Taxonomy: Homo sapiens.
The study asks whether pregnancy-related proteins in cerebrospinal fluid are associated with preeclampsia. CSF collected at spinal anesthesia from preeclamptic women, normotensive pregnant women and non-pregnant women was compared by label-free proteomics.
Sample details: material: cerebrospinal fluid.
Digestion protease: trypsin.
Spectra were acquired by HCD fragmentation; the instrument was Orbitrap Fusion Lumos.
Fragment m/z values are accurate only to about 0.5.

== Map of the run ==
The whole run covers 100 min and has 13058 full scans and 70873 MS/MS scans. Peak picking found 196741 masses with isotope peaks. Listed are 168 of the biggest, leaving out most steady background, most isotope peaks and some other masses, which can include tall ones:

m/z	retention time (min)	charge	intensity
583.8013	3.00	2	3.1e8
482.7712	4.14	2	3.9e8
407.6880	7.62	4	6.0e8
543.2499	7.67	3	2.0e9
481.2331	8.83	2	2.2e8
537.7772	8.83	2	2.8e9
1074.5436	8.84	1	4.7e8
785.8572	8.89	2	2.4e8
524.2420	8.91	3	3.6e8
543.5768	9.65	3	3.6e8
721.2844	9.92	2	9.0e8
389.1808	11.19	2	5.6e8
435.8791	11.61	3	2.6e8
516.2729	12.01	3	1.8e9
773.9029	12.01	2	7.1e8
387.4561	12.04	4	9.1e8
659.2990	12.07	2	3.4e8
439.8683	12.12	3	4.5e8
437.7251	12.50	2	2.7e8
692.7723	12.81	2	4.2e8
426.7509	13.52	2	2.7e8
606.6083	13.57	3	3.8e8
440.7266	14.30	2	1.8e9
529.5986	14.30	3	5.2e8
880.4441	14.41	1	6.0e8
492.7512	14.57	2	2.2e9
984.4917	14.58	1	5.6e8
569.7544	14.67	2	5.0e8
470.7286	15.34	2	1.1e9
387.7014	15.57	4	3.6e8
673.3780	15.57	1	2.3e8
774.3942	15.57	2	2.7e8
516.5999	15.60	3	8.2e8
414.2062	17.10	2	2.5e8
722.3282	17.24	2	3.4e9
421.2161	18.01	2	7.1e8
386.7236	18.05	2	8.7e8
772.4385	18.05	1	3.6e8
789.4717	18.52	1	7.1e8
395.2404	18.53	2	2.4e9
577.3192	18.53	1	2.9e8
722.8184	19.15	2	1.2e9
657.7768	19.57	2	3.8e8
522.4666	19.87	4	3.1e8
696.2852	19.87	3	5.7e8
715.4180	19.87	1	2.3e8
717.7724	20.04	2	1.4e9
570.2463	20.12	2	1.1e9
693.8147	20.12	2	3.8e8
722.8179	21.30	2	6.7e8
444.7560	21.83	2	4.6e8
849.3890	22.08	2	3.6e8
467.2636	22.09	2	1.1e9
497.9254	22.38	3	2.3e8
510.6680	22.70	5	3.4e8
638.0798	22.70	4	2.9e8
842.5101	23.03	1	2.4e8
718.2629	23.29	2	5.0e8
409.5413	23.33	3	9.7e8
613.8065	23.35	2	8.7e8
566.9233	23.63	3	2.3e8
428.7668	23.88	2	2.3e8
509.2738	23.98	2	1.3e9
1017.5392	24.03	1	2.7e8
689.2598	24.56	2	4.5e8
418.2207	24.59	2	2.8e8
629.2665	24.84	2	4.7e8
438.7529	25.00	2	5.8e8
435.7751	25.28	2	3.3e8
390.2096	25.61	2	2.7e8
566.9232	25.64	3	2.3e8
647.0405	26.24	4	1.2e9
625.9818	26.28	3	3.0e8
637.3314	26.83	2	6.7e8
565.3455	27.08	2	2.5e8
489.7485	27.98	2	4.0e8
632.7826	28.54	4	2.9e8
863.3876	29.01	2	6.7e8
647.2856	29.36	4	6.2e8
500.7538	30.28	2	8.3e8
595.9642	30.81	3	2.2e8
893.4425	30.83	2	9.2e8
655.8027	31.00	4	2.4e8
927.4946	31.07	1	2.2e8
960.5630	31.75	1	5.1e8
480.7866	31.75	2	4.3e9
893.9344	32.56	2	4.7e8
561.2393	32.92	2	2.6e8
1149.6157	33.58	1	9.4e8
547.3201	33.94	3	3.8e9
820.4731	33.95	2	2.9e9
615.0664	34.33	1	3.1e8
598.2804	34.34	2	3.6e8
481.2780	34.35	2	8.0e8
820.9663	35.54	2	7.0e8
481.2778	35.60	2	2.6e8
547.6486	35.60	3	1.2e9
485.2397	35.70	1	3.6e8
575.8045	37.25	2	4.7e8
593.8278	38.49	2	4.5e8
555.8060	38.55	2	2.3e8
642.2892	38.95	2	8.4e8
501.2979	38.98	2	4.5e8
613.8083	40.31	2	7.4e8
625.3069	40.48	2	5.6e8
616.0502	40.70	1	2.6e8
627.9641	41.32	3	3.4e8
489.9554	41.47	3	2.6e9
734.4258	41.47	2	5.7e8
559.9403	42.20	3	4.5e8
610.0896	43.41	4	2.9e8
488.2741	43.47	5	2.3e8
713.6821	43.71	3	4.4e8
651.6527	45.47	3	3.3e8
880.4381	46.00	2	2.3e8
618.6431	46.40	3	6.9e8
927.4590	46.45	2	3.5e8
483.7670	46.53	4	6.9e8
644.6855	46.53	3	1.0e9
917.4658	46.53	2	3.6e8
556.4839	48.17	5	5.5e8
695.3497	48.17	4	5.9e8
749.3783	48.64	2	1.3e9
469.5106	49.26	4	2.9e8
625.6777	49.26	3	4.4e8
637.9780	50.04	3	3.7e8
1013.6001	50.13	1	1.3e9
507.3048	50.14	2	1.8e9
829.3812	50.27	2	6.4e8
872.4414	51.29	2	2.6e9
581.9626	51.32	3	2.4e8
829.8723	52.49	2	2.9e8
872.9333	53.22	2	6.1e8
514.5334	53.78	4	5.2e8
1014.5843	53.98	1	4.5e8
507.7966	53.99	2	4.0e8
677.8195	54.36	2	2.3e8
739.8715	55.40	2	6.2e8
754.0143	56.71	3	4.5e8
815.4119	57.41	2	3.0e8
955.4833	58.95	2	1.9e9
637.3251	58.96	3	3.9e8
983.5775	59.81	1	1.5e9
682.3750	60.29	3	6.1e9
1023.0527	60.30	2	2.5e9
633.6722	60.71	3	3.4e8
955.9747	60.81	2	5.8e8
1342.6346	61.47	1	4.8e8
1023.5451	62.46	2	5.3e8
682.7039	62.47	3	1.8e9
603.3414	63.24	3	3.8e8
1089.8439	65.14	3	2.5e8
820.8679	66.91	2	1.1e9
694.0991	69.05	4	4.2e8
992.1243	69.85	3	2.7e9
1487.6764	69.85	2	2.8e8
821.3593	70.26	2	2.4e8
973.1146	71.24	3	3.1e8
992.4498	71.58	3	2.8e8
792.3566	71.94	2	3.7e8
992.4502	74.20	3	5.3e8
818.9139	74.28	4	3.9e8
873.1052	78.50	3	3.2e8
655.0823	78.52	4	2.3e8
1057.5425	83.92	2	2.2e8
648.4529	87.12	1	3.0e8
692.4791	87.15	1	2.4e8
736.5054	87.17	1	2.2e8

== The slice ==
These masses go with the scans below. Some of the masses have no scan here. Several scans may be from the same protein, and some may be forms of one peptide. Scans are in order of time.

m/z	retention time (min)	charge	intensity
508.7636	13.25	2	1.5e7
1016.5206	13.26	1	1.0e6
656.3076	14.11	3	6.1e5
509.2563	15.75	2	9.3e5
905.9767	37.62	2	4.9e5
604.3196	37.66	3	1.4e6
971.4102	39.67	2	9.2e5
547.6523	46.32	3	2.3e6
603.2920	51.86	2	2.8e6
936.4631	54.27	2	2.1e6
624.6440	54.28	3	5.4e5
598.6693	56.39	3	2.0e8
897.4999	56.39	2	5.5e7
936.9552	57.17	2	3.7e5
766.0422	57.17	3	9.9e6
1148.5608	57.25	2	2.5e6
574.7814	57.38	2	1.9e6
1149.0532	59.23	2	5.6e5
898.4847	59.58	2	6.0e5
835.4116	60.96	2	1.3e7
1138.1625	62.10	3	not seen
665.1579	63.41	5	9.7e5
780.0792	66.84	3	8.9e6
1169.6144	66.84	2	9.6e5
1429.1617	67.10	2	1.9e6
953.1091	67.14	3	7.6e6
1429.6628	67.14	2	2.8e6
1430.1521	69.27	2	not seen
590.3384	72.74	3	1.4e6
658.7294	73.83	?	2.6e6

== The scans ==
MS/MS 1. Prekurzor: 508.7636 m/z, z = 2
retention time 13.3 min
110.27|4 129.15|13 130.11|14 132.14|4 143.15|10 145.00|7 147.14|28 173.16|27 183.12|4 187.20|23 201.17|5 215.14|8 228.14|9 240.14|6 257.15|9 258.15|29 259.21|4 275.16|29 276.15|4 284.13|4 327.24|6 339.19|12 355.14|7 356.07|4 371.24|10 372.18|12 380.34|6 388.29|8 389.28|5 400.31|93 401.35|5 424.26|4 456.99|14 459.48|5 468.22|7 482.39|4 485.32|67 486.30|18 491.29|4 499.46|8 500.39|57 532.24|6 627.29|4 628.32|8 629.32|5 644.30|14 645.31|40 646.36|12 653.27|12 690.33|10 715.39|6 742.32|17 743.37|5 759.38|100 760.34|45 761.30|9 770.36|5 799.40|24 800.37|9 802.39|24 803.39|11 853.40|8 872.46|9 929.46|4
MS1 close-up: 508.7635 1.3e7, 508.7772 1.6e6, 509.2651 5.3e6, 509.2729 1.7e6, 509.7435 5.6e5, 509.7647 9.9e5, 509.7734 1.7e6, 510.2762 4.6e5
Leading candidate: SGINC(+57.02)PIQK [very strong, 99%]
Explained peaks: {"129.15": "y1-18", "130.11": "y1-17", "145.00": "b2", "147.14": "y1", "240.14": "b3-18", "257.15": "y2-18", "258.15": "b3", "275.16": "y2", "355.14": "b4-17", "371.24": "y3-17", "372.18": "b4", "380.34": "y6^2+", "388.29": "y3", "468.22": "y4-17", "485.32": "y4", "486.30": "y4 13C", "532.24": "b5", "627.29": "y5-18", "628.32": "y5-17", "629.32": "b6", "645.31": "y5", "646.36": "y5 13C", "742.32": "b7", "743.37": "b7 13C", "759.38": "y6", "760.34": "y6 13C", "853.40": "b8-17", "872.46": "y7", "929.46": "y8"}

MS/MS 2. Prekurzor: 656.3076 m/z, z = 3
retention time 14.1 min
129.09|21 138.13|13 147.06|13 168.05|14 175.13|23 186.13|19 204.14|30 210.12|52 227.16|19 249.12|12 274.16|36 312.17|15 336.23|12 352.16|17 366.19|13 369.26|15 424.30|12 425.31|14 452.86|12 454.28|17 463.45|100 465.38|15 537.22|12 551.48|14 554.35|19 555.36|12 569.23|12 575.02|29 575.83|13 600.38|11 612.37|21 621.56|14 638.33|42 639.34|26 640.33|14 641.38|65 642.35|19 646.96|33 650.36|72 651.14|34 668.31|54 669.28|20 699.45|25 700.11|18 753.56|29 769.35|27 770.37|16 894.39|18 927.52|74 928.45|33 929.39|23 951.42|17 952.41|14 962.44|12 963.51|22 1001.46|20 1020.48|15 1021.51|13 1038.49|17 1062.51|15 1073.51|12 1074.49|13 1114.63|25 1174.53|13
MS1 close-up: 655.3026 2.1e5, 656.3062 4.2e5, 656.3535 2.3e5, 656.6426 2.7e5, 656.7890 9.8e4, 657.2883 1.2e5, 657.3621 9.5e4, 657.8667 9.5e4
Leading candidate: EDARPVPQ(+0.98)GSC(+57.02)QSELHR [very strong, 98%]
Explained peaks: {"175.13": "y1", "312.17": "y2", "425.31": "y3", "465.38": "y7^2+", "537.22": "y9^2+ or y4-17", "554.35": "y4", "569.23": "b5", "641.38": "y5", "642.35": "y5 13C", "668.31": "b6", "669.28": "b6 13C", "700.11": "y12^2+", "769.35": "y6", "770.37": "y6 13C", "894.39": "b8", "929.39": "y7", "951.42": "b9", "1020.48": "b10-18", "1038.49": "b10", "1073.51": "y9"}

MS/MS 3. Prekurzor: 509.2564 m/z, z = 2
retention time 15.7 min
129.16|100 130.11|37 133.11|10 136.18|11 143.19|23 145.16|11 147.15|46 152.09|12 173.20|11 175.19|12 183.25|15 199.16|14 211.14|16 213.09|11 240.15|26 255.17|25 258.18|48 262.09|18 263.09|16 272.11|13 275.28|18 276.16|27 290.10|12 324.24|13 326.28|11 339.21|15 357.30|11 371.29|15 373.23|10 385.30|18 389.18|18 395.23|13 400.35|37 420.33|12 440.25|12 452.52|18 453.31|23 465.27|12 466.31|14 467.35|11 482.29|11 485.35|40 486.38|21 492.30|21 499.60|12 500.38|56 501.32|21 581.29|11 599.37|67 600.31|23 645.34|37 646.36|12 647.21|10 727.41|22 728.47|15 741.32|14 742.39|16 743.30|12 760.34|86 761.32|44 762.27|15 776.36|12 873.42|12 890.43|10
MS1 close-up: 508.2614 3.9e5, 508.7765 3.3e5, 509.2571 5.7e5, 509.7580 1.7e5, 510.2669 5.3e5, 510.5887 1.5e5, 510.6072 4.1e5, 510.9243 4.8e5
Compared with scan 1, the neutral mass is about 0.99 Da heavier. Shared peaks include that scan's b2, b3, y1, y2, y4 and y5.
Leading candidate: SGIN(+0.98)C(+57.02)PIQK [moderate, 80%]; or SGINC(+57.02)PIQ(+0.98)K [very weak, 15%]
Explained peaks, assuming the first: {"129.16": "y1-18", "145.16": "b2", "147.15": "y1", "240.15": "b3-18", "258.18": "b3", "275.28": "y2", "371.29": "y3-17", "373.23": "b4", "485.35": "y4", "500.38": "prec-18^2+", "645.34": "y5", "646.36": "y5 13C", "760.34": "y6", "761.32": "y6 13C", "873.42": "y7"}

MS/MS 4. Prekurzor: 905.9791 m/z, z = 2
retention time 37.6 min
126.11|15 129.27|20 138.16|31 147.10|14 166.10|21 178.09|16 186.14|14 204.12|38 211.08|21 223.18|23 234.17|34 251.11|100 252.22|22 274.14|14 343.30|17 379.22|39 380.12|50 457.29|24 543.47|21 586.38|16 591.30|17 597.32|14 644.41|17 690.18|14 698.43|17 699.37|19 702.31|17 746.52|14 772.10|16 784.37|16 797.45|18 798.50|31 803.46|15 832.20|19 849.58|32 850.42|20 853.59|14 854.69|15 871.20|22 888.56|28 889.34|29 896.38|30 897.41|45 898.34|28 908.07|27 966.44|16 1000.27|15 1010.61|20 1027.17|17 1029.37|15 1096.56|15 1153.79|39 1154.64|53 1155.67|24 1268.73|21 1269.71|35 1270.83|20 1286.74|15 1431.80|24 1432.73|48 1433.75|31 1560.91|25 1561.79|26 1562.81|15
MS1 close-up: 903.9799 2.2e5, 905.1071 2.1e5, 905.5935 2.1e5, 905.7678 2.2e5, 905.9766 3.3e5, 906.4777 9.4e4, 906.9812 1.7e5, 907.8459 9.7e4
Leading candidate: LHQYDGSIVVIQ(+0.98)NPAR [strong, 95%]
Explained peaks: {"223.18": "a2", "251.11": "b2", "343.30": "y3", "379.22": "b3", "457.29": "y4", "586.38": "y5", "699.37": "y6", "772.10": "y14-18^2+", "784.37": "b7-17", "798.50": "y7", "849.58": "y15^2+", "896.38": "b8-18", "1010.61": "y9", "1154.64": "y11", "1155.67": "y11 13C", "1269.71": "y12", "1270.83": "y12 13C", "1432.73": "y13", "1433.75": "y13 13C", "1560.91": "y14", "1561.79": "y14 13C"}

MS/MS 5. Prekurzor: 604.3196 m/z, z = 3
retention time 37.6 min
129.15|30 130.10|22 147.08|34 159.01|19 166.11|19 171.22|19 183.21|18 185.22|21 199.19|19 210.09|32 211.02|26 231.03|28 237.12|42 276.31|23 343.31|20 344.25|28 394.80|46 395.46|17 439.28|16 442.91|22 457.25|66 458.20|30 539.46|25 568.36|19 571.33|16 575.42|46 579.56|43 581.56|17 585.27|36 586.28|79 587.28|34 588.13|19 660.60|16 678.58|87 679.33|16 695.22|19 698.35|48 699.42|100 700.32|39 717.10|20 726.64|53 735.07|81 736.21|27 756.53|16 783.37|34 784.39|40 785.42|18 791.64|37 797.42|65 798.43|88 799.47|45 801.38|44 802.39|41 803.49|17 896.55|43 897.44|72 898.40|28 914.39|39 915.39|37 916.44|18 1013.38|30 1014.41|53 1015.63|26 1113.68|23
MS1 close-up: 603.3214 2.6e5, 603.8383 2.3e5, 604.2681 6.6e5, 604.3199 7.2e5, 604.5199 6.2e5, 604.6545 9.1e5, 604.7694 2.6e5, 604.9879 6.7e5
Leading candidate: LHQ(+0.98)YDGSIVVIQNPAR [strong, 85%]
Explained peaks: {"343.31": "y3", "439.28": "y4-18", "457.25": "y4", "568.36": "y11-18^2+ or y5-17", "585.27": "y5", "698.35": "y6", "735.07": "b13^2+", "783.37": "b14^2+", "797.42": "y7", "896.55": "y8", "1014.41": "b9"}

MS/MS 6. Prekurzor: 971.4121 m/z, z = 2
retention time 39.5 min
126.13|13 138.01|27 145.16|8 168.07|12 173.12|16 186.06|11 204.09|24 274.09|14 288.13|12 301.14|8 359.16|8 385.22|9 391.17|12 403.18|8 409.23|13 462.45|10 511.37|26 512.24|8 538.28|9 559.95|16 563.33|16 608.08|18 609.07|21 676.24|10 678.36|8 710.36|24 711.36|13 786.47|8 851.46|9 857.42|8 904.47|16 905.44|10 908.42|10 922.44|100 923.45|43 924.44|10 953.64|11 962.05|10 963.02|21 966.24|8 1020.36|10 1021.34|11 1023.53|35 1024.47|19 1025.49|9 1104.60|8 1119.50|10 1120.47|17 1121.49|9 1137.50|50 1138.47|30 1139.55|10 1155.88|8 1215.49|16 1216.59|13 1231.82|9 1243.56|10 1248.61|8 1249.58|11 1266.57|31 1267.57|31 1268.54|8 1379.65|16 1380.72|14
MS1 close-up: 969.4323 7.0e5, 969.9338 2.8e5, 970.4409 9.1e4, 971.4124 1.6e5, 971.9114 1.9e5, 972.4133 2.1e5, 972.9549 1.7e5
Leading candidate: TADDGCLENTPDTAEFSR [very strong, 99%]
Explained peaks: {"145.16": "a2", "173.12": "b2", "288.13": "b3", "385.22": "b4-18", "391.17": "y3-18", "403.18": "b4", "409.23": "y3", "538.28": "y4", "563.33": "b6", "676.24": "b7", "710.36": "y6", "711.36": "y6 13C", "904.47": "y8-18", "922.44": "y8", "923.45": "y8 13C", "1020.36": "b10", "1023.53": "y9", "1024.47": "y9 13C", "1119.50": "y10-18", "1120.47": "y10-17", "1121.49": "y10-17 13C", "1137.50": "y10", "1138.47": "y10 13C", "1215.49": "b12-17", "1216.59": "b12-17 13C", "1248.61": "y11-18", "1249.58": "y11-17", "1266.57": "y11", "1267.57": "y11 13C", "1379.65": "y12", "1380.72": "y12 13C"}

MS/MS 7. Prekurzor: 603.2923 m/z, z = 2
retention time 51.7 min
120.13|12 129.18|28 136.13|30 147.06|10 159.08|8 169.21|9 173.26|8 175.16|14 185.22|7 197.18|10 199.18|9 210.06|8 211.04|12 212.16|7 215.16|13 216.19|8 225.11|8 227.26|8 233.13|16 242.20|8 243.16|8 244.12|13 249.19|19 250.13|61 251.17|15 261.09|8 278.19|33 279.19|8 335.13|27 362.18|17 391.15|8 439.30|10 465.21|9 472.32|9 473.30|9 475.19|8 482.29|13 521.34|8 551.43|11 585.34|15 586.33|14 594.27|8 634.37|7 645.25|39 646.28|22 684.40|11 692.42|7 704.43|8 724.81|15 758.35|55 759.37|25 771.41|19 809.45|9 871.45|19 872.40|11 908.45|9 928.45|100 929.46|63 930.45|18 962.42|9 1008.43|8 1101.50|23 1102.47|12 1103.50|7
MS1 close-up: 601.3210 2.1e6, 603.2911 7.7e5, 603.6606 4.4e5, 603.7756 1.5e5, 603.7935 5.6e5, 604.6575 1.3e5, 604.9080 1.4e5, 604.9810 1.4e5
Leading candidate: NYGLLYC(+57.02)FR [very strong, 99%]
Explained peaks: {"120.13": "imm F", "136.13": "imm Y", "175.16": "y1", "250.13": "a2", "261.09": "b2-17", "278.19": "b2", "335.13": "b3", "465.21": "y3-17 or y7^2+", "482.29": "y3", "594.27": "prec-18^2+", "645.25": "y4", "758.35": "y5", "759.37": "y5 13C", "871.45": "y6", "872.40": "y6 13C", "928.45": "y7", "929.46": "y7 13C"}

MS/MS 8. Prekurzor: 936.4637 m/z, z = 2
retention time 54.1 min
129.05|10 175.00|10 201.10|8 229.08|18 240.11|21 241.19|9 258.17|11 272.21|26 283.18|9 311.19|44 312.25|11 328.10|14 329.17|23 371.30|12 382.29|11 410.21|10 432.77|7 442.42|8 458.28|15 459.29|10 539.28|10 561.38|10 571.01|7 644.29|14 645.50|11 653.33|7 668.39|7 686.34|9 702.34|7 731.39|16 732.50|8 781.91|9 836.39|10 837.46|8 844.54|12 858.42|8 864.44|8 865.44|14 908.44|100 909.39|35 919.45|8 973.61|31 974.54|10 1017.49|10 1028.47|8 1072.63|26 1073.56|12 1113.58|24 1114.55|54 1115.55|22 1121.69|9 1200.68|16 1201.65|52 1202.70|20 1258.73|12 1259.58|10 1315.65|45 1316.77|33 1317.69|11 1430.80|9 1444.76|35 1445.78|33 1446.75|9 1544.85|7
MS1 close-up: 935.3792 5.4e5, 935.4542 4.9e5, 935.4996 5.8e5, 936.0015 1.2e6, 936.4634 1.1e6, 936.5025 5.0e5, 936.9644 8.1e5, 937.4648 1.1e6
Leading candidate: EQAVEGGEVELSC(+57.02)LVPR [very strong, 99%]
Explained peaks: {"240.11": "b2-18", "258.17": "b2", "272.21": "y2", "311.19": "b3-18", "329.17": "b3", "371.30": "y3", "410.21": "b4-18", "539.28": "b5-18", "644.29": "y5", "653.33": "b7-18", "731.39": "y6", "732.50": "y6 13C", "844.54": "y7", "973.61": "y8", "974.54": "y8 13C", "1028.47": "b10", "1072.63": "y9", "1073.56": "y9 13C", "1113.58": "a11", "1201.65": "y10", "1202.70": "y10 13C", "1258.73": "y11", "1259.58": "y11 13C", "1315.65": "y12", "1316.77": "y12 13C", "1444.76": "y13", "1445.78": "y13 13C"}

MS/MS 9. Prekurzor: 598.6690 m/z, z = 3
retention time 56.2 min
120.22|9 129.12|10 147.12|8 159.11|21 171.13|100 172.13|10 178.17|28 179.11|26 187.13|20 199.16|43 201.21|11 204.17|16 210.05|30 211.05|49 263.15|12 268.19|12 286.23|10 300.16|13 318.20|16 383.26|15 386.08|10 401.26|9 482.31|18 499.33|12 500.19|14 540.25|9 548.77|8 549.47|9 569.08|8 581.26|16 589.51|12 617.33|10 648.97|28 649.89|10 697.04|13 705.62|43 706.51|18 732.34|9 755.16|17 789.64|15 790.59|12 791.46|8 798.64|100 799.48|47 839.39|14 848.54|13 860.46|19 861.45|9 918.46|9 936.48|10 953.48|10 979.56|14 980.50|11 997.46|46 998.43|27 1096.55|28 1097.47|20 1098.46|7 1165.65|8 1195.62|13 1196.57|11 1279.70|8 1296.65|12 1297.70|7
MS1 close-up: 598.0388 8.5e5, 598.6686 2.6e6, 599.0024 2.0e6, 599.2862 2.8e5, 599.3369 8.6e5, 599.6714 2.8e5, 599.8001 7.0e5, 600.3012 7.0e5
Leading candidate: VVSVLTVVHQDWLNGK [very strong, 99%]
Explained peaks: {"129.12": "y1-18", "147.12": "y1", "159.11": "imm W", "171.13": "a2", "187.13": "y2-17", "199.16": "b2", "204.17": "y2", "268.19": "b3-18", "286.23": "b3", "300.16": "y3-18 or b6^2+", "318.20": "y3", "499.33": "y8^2+", "548.77": "y9^2+", "589.51": "b11^2+ or y10-18^2+", "617.33": "y5", "648.97": "y11^2+", "705.62": "y12^2+", "732.34": "y6", "755.16": "y13^2+", "789.64": "y14-18^2+", "798.64": "y14^2+", "860.46": "y7", "861.45": "y7 13C", "997.46": "y8", "998.43": "y8 13C", "1096.55": "y9", "1097.47": "y9 13C", "1195.62": "y10", "1196.57": "y10 13C", "1279.70": "y11-17", "1296.65": "y11", "1297.70": "y11 13C"}

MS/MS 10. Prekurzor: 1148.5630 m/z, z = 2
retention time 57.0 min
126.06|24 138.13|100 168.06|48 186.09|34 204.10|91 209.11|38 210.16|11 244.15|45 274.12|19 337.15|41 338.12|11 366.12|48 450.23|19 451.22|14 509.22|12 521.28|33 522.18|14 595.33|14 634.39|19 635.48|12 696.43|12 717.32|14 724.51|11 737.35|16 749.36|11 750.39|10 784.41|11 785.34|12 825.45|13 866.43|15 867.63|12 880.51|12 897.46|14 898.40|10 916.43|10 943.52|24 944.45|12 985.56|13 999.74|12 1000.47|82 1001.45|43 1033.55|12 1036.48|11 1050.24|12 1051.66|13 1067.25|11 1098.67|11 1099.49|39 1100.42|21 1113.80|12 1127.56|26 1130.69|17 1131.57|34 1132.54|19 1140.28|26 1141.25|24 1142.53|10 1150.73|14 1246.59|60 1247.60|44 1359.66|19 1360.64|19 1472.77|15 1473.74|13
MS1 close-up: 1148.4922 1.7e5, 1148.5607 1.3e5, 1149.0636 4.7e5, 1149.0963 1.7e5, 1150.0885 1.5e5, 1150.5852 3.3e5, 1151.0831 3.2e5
Leading candidate: AHQLAIDTYQEFEETYIPK [very strong, 98%]
Explained peaks: {"209.11": "b2", "244.15": "y2", "337.15": "b3", "450.23": "b4", "521.28": "b5", "522.18": "b5 13C", "634.39": "b6", "749.36": "b7", "750.39": "y6"}

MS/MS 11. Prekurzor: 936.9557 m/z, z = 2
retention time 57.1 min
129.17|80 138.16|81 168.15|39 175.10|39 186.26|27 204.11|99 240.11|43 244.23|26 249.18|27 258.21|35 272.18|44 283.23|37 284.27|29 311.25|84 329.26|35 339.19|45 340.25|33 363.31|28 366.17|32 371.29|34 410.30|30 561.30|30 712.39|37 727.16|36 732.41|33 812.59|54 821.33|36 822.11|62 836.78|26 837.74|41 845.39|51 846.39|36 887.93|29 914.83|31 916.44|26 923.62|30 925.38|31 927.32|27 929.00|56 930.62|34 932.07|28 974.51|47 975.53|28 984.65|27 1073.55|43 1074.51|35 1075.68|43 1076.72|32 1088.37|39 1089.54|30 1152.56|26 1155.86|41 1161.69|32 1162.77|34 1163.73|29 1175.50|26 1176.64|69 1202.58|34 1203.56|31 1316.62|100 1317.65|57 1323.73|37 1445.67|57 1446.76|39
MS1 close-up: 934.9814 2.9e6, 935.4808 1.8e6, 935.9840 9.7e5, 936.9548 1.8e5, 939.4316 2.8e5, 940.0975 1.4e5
Leading candidate: no reliable match

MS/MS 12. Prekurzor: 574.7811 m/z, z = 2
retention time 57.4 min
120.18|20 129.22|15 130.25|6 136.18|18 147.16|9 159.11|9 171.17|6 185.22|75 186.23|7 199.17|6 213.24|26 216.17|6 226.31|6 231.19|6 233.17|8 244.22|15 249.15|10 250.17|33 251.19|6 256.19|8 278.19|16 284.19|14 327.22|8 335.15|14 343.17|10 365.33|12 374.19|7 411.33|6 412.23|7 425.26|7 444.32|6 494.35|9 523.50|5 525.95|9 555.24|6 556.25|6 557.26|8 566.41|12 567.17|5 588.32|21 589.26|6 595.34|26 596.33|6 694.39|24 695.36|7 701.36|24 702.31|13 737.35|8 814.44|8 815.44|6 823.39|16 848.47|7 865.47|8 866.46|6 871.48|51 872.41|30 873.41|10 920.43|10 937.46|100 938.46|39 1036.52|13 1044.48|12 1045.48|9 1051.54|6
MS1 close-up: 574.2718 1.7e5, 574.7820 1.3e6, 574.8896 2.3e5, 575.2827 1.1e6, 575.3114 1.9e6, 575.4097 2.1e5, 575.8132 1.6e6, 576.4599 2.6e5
Compared with scan 7, the neutral mass is about 57.02 Da lighter. Shared peaks include scan 7's b2 and b3. Shifted by that mass: scan 7's y3 to 425.26, y4 to 588.32, y5 to 701.36, y6 to 814.44, y7 to 871.48.
Leading candidate: NYGLLYCFR [very strong, 99%]
Explained peaks: {"120.18": "imm F", "136.18": "imm Y", "250.17": "a2", "278.19": "b2", "335.15": "b3", "425.26": "y3", "588.32": "y4", "589.26": "y4 13C", "701.36": "y5", "702.31": "y5 13C", "814.44": "y6", "871.48": "y7", "872.41": "y7 13C"}

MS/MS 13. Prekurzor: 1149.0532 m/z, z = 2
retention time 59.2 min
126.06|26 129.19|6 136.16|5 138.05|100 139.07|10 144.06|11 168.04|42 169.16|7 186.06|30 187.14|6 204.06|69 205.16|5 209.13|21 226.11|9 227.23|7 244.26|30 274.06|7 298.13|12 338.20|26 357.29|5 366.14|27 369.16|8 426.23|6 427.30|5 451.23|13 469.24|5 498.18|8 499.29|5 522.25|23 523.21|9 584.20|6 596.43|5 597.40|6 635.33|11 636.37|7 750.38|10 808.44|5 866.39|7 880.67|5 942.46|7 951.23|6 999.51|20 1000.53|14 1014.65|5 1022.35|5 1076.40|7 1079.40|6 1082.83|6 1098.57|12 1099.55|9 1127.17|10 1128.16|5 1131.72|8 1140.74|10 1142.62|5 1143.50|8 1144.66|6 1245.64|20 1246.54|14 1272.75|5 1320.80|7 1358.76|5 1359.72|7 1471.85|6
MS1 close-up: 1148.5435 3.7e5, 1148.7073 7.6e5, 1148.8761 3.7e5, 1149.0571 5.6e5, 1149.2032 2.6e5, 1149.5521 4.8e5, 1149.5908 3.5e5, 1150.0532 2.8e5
Leading candidate: AHQ(+0.98)LAIDTYQEFEETYIPK [very strong, 98%]
Explained peaks: {"129.19": "y1-18", "136.16": "imm Y", "209.13": "b2", "226.11": "y2-18", "244.26": "y2", "338.20": "b3", "357.29": "y3", "451.23": "b4", "522.25": "b5", "523.21": "b5 13C", "635.33": "b6", "750.38": "y6 or b7", "1142.62": "b10"}

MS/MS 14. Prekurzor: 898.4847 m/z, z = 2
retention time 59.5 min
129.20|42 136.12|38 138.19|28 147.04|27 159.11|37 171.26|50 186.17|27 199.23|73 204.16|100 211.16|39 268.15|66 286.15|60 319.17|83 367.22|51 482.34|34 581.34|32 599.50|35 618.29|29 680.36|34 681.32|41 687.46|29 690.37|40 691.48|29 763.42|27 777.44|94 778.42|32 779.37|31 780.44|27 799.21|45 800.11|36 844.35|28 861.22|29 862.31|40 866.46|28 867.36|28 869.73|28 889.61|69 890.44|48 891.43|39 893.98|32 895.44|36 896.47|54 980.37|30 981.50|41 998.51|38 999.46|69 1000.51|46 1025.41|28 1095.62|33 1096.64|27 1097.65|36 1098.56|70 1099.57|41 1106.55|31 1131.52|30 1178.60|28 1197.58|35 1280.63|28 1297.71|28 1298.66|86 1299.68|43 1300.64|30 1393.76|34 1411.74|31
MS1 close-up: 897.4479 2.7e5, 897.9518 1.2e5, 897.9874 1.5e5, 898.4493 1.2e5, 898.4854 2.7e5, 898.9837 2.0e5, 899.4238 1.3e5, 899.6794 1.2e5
Compared with scan 9, this peptide measures about 1.97 Da heavier. Recurring here: that scan's b2, b3, y1 and y2.
Leading candidate: VVSVLTVVHQ(+0.98)DWLN(+0.98)GK [strong, 90%]
Explained peaks: {"129.20": "y1-18", "147.04": "y1", "159.11": "imm W", "171.26": "a2", "186.17": "y2-18", "199.23": "b2", "204.16": "y2", "268.15": "b3-18", "286.15": "b3", "319.17": "y3", "367.22": "b4-18", "581.34": "b6-18", "599.50": "y10^2+ or b6", "618.29": "y5", "680.36": "b7-18", "844.35": "y7-18", "862.31": "y7", "889.61": "prec-18^2+", "999.46": "y8", "1000.51": "y8 13C", "1098.56": "y9", "1099.57": "y9 13C", "1178.60": "b11", "1197.58": "y10", "1280.63": "y11-18", "1298.66": "y11", "1299.68": "y11 13C", "1411.74": "y12"}

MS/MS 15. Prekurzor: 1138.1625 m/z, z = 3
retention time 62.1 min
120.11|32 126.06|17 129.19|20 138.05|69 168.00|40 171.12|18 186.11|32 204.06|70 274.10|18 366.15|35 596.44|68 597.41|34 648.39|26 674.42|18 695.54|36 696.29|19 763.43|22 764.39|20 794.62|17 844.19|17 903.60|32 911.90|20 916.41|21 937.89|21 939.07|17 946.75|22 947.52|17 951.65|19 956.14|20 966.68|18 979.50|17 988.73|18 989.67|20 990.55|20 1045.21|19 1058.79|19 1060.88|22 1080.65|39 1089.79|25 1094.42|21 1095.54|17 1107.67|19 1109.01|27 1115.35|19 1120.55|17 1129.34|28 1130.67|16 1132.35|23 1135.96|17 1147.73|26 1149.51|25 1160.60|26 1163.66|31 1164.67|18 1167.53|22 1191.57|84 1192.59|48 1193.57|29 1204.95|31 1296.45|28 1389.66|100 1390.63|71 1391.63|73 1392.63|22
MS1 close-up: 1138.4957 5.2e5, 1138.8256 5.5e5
Leading candidate: YSFLHDSQ(+0.98)TSFC(+57.02)FSDSIPTPSNMEETQQK [moderate, 80%]
Explained peaks: {"120.11": "imm F", "129.19": "y1-18", "138.05": "y2^2+", "596.44": "y10^2+", "648.39": "b5", "695.54": "y12^2+", "763.43": "b6", "903.60": "b15-18^2+", "956.14": "b16^2+", "979.50": "b8", "990.55": "y8-17", "1060.88": "b18^2+", "1080.65": "b9", "1094.42": "y9", "1095.54": "y9 13C", "1132.35": "prec-18^3+", "1149.51": "b10-18", "1167.53": "b10", "1191.57": "y10", "1192.59": "y10 13C", "1389.66": "y12"}

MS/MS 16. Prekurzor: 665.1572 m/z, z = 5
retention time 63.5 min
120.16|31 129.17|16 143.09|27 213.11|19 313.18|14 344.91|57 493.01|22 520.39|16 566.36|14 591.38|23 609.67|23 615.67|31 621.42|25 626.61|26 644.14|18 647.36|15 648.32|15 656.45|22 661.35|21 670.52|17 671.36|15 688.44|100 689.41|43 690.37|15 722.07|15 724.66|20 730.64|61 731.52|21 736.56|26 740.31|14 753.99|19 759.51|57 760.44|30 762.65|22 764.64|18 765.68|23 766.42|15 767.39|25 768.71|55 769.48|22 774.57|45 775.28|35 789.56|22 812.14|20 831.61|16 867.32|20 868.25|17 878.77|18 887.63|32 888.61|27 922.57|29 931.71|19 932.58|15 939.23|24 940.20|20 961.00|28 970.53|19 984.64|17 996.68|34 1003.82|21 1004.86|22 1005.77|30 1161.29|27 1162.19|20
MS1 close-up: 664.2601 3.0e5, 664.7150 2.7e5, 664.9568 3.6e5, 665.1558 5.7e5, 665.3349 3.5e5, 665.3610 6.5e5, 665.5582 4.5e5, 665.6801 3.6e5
Leading candidate: EC(+57.02)SKLPLRITYYHLSFPTNIQAPAVVFR selected as M+1 [moderate, 80%]; or EC(+57.02)SKLPLRITYYHLSFPTNIQ(+0.98)APAVVFR [very weak, 5%]
Explained peaks, assuming the first: {"120.16": "imm F", "344.91": "y6^2+", "493.01": "b8^2+", "520.39": "y4", "591.38": "y5", "670.52": "y6-18 or b16^3+", "688.44": "y6", "689.41": "y6 13C", "730.64": "y13^2+", "759.51": "y7", "760.44": "y7 13C", "831.61": "b13^2+", "887.63": "y8", "922.57": "b15-18^2+", "931.71": "b15^2+", "984.64": "b8", "1161.29": "b19^2+"}

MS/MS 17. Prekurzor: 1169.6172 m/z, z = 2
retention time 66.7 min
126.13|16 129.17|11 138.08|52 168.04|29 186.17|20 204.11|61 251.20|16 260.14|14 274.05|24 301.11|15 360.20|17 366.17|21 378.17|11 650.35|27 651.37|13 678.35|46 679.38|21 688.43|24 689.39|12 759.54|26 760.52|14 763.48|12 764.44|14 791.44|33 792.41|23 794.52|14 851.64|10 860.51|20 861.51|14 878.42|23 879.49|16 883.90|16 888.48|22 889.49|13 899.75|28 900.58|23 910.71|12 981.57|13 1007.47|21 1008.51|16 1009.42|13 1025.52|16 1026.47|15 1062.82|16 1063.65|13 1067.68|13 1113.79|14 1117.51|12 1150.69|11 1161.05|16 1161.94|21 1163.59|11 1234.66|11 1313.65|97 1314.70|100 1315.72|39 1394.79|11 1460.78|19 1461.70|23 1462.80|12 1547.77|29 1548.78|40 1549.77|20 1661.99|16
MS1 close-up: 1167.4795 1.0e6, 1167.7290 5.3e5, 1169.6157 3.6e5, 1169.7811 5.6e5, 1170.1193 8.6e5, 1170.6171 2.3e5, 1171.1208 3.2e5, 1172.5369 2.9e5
Leading candidate: ITYYHLSFPTNIQ(+0.98)APAVVFR [strong, 90%]
Explained peaks: {"360.20": "b3-18", "378.17": "b3", "650.35": "a5", "678.35": "b5", "679.38": "b5 13C", "688.43": "y6", "689.39": "y6 13C", "759.54": "y7", "760.52": "y7 13C", "763.48": "a6", "791.44": "b6", "860.51": "b7-18", "878.42": "b7", "879.49": "b7 13C", "888.48": "y8", "889.49": "y8 13C", "899.75": "y16^2+", "1007.47": "b8-18", "1008.51": "b8-18 13C", "1025.52": "b8", "1062.82": "y18^2+", "1313.65": "y12", "1314.70": "y12 13C", "1460.78": "y13", "1547.77": "y14"}

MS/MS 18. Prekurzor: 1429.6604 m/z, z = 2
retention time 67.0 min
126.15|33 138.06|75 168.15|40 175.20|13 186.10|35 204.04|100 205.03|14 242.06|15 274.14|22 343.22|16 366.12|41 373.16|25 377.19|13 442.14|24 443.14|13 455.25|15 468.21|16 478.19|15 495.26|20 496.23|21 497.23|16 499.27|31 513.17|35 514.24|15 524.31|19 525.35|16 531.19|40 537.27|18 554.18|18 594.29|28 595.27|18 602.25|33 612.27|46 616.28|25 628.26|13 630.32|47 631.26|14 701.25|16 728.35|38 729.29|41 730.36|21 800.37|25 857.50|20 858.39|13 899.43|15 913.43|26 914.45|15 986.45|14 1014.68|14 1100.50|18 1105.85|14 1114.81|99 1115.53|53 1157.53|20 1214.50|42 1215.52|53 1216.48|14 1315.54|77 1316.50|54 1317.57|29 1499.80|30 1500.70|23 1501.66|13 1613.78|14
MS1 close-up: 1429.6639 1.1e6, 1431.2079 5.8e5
Leading candidate: MGPSSAVPGDSMQLAITGGNEEGFFTTR selected as M+1 [strong, 85%]
Explained peaks: {"175.20": "y1", "373.16": "b4", "377.19": "y3", "442.14": "b5-18", "513.17": "b6-18", "514.24": "b6-18 13C", "524.31": "y4", "531.19": "b6", "602.25": "a7", "612.27": "b7-18", "630.32": "b7", "631.26": "b7 13C", "728.35": "y6", "857.50": "y7", "858.39": "y7 13C", "899.43": "b10", "986.45": "y8 or b11", "1100.50": "y9", "1114.81": "y21^2+", "1157.53": "y10", "1214.50": "y11", "1315.54": "y12", "1316.50": "y12 13C", "1499.80": "y14", "1500.70": "y14 13C"}

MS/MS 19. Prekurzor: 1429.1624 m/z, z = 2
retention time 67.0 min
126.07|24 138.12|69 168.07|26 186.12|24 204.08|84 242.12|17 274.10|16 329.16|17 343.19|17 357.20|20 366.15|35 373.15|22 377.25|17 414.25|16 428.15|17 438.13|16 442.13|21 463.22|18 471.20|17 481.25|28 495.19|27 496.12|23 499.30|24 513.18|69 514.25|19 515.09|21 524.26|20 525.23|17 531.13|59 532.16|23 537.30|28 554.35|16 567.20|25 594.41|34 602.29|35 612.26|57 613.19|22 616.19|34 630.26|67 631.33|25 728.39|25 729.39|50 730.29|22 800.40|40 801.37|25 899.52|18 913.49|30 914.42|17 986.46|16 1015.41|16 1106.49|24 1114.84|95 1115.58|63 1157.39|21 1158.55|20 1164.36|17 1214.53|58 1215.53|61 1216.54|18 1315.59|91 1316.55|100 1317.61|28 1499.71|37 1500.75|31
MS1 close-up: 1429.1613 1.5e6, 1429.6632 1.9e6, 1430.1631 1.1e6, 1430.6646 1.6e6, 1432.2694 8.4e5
Leading candidate: MGPSSAVPGDSMQLAITGGNEEGFFTTR [strong, 90%]
Explained peaks: {"373.15": "b4", "377.25": "y3", "442.13": "b5-18", "513.18": "b6-18", "514.25": "b6-18 13C", "524.26": "y4", "531.13": "b6", "532.16": "b6 13C", "602.29": "a7", "612.26": "b7-18", "613.19": "b7-18 13C", "630.26": "b7", "631.33": "b7 13C", "728.39": "y6", "899.52": "b10", "986.46": "y8 or b11", "1114.84": "y21^2+", "1157.39": "y10", "1214.53": "y11", "1315.59": "y12", "1499.71": "y14", "1500.75": "y14 13C"}

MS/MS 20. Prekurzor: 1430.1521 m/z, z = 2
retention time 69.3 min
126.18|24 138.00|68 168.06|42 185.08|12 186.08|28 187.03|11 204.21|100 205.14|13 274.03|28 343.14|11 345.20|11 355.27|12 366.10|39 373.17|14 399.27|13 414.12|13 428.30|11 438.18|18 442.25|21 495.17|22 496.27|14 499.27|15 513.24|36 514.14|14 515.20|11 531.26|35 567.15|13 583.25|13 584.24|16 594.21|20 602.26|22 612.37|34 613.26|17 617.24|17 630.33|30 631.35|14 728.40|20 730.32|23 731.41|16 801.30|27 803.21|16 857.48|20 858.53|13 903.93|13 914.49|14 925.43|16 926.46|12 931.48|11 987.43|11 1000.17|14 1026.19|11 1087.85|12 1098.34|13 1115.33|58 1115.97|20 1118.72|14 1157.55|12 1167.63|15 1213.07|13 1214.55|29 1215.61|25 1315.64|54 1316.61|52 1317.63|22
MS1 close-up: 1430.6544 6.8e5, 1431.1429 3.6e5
Leading candidate: MGPSSAVPGDSMQ(+0.98)LAITGGNEEGFFTTR selected as M+1 [moderate, 70%]; or MGPSSAVPGDSMQLAITGGN(+0.98)EEGFFTTR selected as M+1 [very weak, 15%]
Explained peaks, assuming the first: {"345.20": "a4", "355.27": "b4-18", "373.17": "b4", "442.25": "b5-18", "513.24": "b6-18", "514.14": "b6-18 13C", "531.26": "b6", "602.26": "a7", "612.37": "b7-18", "613.26": "b7-18 13C", "630.33": "b7", "631.35": "b7 13C", "728.40": "y6", "857.48": "y7", "858.53": "y7 13C", "1115.33": "y21^2+", "1157.55": "y10", "1214.55": "y11", "1215.61": "y11 13C", "1315.64": "y12", "1316.61": "y12 13C"}

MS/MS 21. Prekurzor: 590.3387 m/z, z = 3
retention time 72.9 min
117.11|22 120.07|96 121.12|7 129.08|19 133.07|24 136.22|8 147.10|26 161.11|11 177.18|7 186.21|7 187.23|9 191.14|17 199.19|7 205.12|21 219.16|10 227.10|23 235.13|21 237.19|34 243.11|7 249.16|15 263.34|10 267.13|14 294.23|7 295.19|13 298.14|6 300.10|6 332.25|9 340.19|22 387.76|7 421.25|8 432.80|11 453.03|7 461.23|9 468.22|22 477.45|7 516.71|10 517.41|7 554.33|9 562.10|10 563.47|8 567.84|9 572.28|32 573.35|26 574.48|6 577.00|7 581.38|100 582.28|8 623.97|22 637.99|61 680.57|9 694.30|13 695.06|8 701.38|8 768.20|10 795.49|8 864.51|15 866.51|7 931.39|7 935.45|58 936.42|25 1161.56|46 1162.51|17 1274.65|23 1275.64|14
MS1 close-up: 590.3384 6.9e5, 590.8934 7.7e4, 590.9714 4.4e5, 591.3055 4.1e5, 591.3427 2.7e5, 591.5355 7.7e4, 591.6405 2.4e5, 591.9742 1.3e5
Leading candidate: SFM(+15.99)GPSLKKLGLLFSK [very strong, 98%]
Explained peaks: {"120.07": "imm F", "129.08": "y1-18", "147.10": "y1", "191.14": "y3^2+", "235.13": "b2", "421.25": "b4-18", "432.80": "b8^2+", "517.41": "y9^2+", "581.38": "b11^2+", "637.99": "b12^2+", "694.30": "y13^2+", "768.20": "y14^2+", "864.51": "b8"}

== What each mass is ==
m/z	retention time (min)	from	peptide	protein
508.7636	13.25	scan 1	SGINC(+57.02)PIQK	NPC2
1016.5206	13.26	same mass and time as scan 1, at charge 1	SGINC(+57.02)PIQK	NPC2
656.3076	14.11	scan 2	EDARPVPQ(+0.98)GSC(+57.02)QSELHR	IGFBP4
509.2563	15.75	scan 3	SGIN(+0.98)C(+57.02)PIQK (site uncertain)	NPC2
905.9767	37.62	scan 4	LHQYDGSIVVIQ(+0.98)NPAR	CADM4
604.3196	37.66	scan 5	LHQ(+0.98)YDGSIVVIQNPAR	CADM4
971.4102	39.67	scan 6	TADDGCLENTPDTAEFSR	SCG5
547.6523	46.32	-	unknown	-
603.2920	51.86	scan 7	NYGLLYC(+57.02)FR	CSH1 (or a close relative)
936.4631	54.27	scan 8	EQAVEGGEVELSC(+57.02)LVPR	CADM4
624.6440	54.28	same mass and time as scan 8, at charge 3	EQAVEGGEVELSC(+57.02)LVPR	CADM4
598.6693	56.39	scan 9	VVSVLTVVHQDWLNGK	IGHG2
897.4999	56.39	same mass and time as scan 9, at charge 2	VVSVLTVVHQDWLNGK	IGHG2
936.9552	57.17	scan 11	unknown	-
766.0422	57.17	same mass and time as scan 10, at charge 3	AHQLAIDTYQEFEETYIPK	CSH1 (or a close relative)
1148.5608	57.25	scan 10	AHQLAIDTYQEFEETYIPK	CSH1 (or a close relative)
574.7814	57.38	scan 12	NYGLLYCFR	CSH1 (or a close relative)
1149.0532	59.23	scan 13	AHQ(+0.98)LAIDTYQEFEETYIPK	CSH1 (or a close relative)
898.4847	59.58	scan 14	VVSVLTVVHQ(+0.98)DWLN(+0.98)GK	IGHG2
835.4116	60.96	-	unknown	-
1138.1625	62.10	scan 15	YSFLHDSQ(+0.98)TSFC(+57.02)FSDSIPTPSNMEETQQK (uncertain)	CSH1 (or a close relative), if the peptide is right
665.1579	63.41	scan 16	EC(+57.02)SKLPLRITYYHLSFPTNIQAPAVVFR selected as M+1 (uncertain)	FBLN1
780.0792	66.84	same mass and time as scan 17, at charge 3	ITYYHLSFPTNIQ(+0.98)APAVVFR	FBLN1
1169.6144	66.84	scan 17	ITYYHLSFPTNIQ(+0.98)APAVVFR	FBLN1
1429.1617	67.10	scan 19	MGPSSAVPGDSMQLAITGGNEEGFFTTR	FBLN1
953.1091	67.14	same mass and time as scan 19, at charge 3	MGPSSAVPGDSMQLAITGGNEEGFFTTR	FBLN1
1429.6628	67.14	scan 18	MGPSSAVPGDSMQLAITGGNEEGFFTTR selected as M+1	FBLN1
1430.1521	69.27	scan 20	MGPSSAVPGDSMQ(+0.98)LAITGGNEEGFFTTR selected as M+1 (uncertain)	FBLN1
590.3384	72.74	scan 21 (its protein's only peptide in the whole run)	SFM(+15.99)GPSLKKLGLLFSK	TRPC5 (rests on one peptide)
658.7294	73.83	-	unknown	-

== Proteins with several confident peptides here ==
- Scans 4, 5 and 8: 2 peptides of Cell adhesion molecule 4 (CADM4, Q8NFZ8). These scans cover residues 46-61 and 133-149 of its 388 residues.
- Scans 7, 10, 12 and 13: 2 peptides of Chorionic somatomammotropin hormone 1 (CSH1, P0DML2). These scans cover residues 46-64 and 185-193 of its 217 residues. Each could also come from a close relative. Scan 15 may belong here too.
- Scans 16, 17, 18, 19 and 20: 3 peptides of Isoform C of Fibulin-1 (FBLN1, P23142-4). These scans cover residues 578-633 of its 683 residues.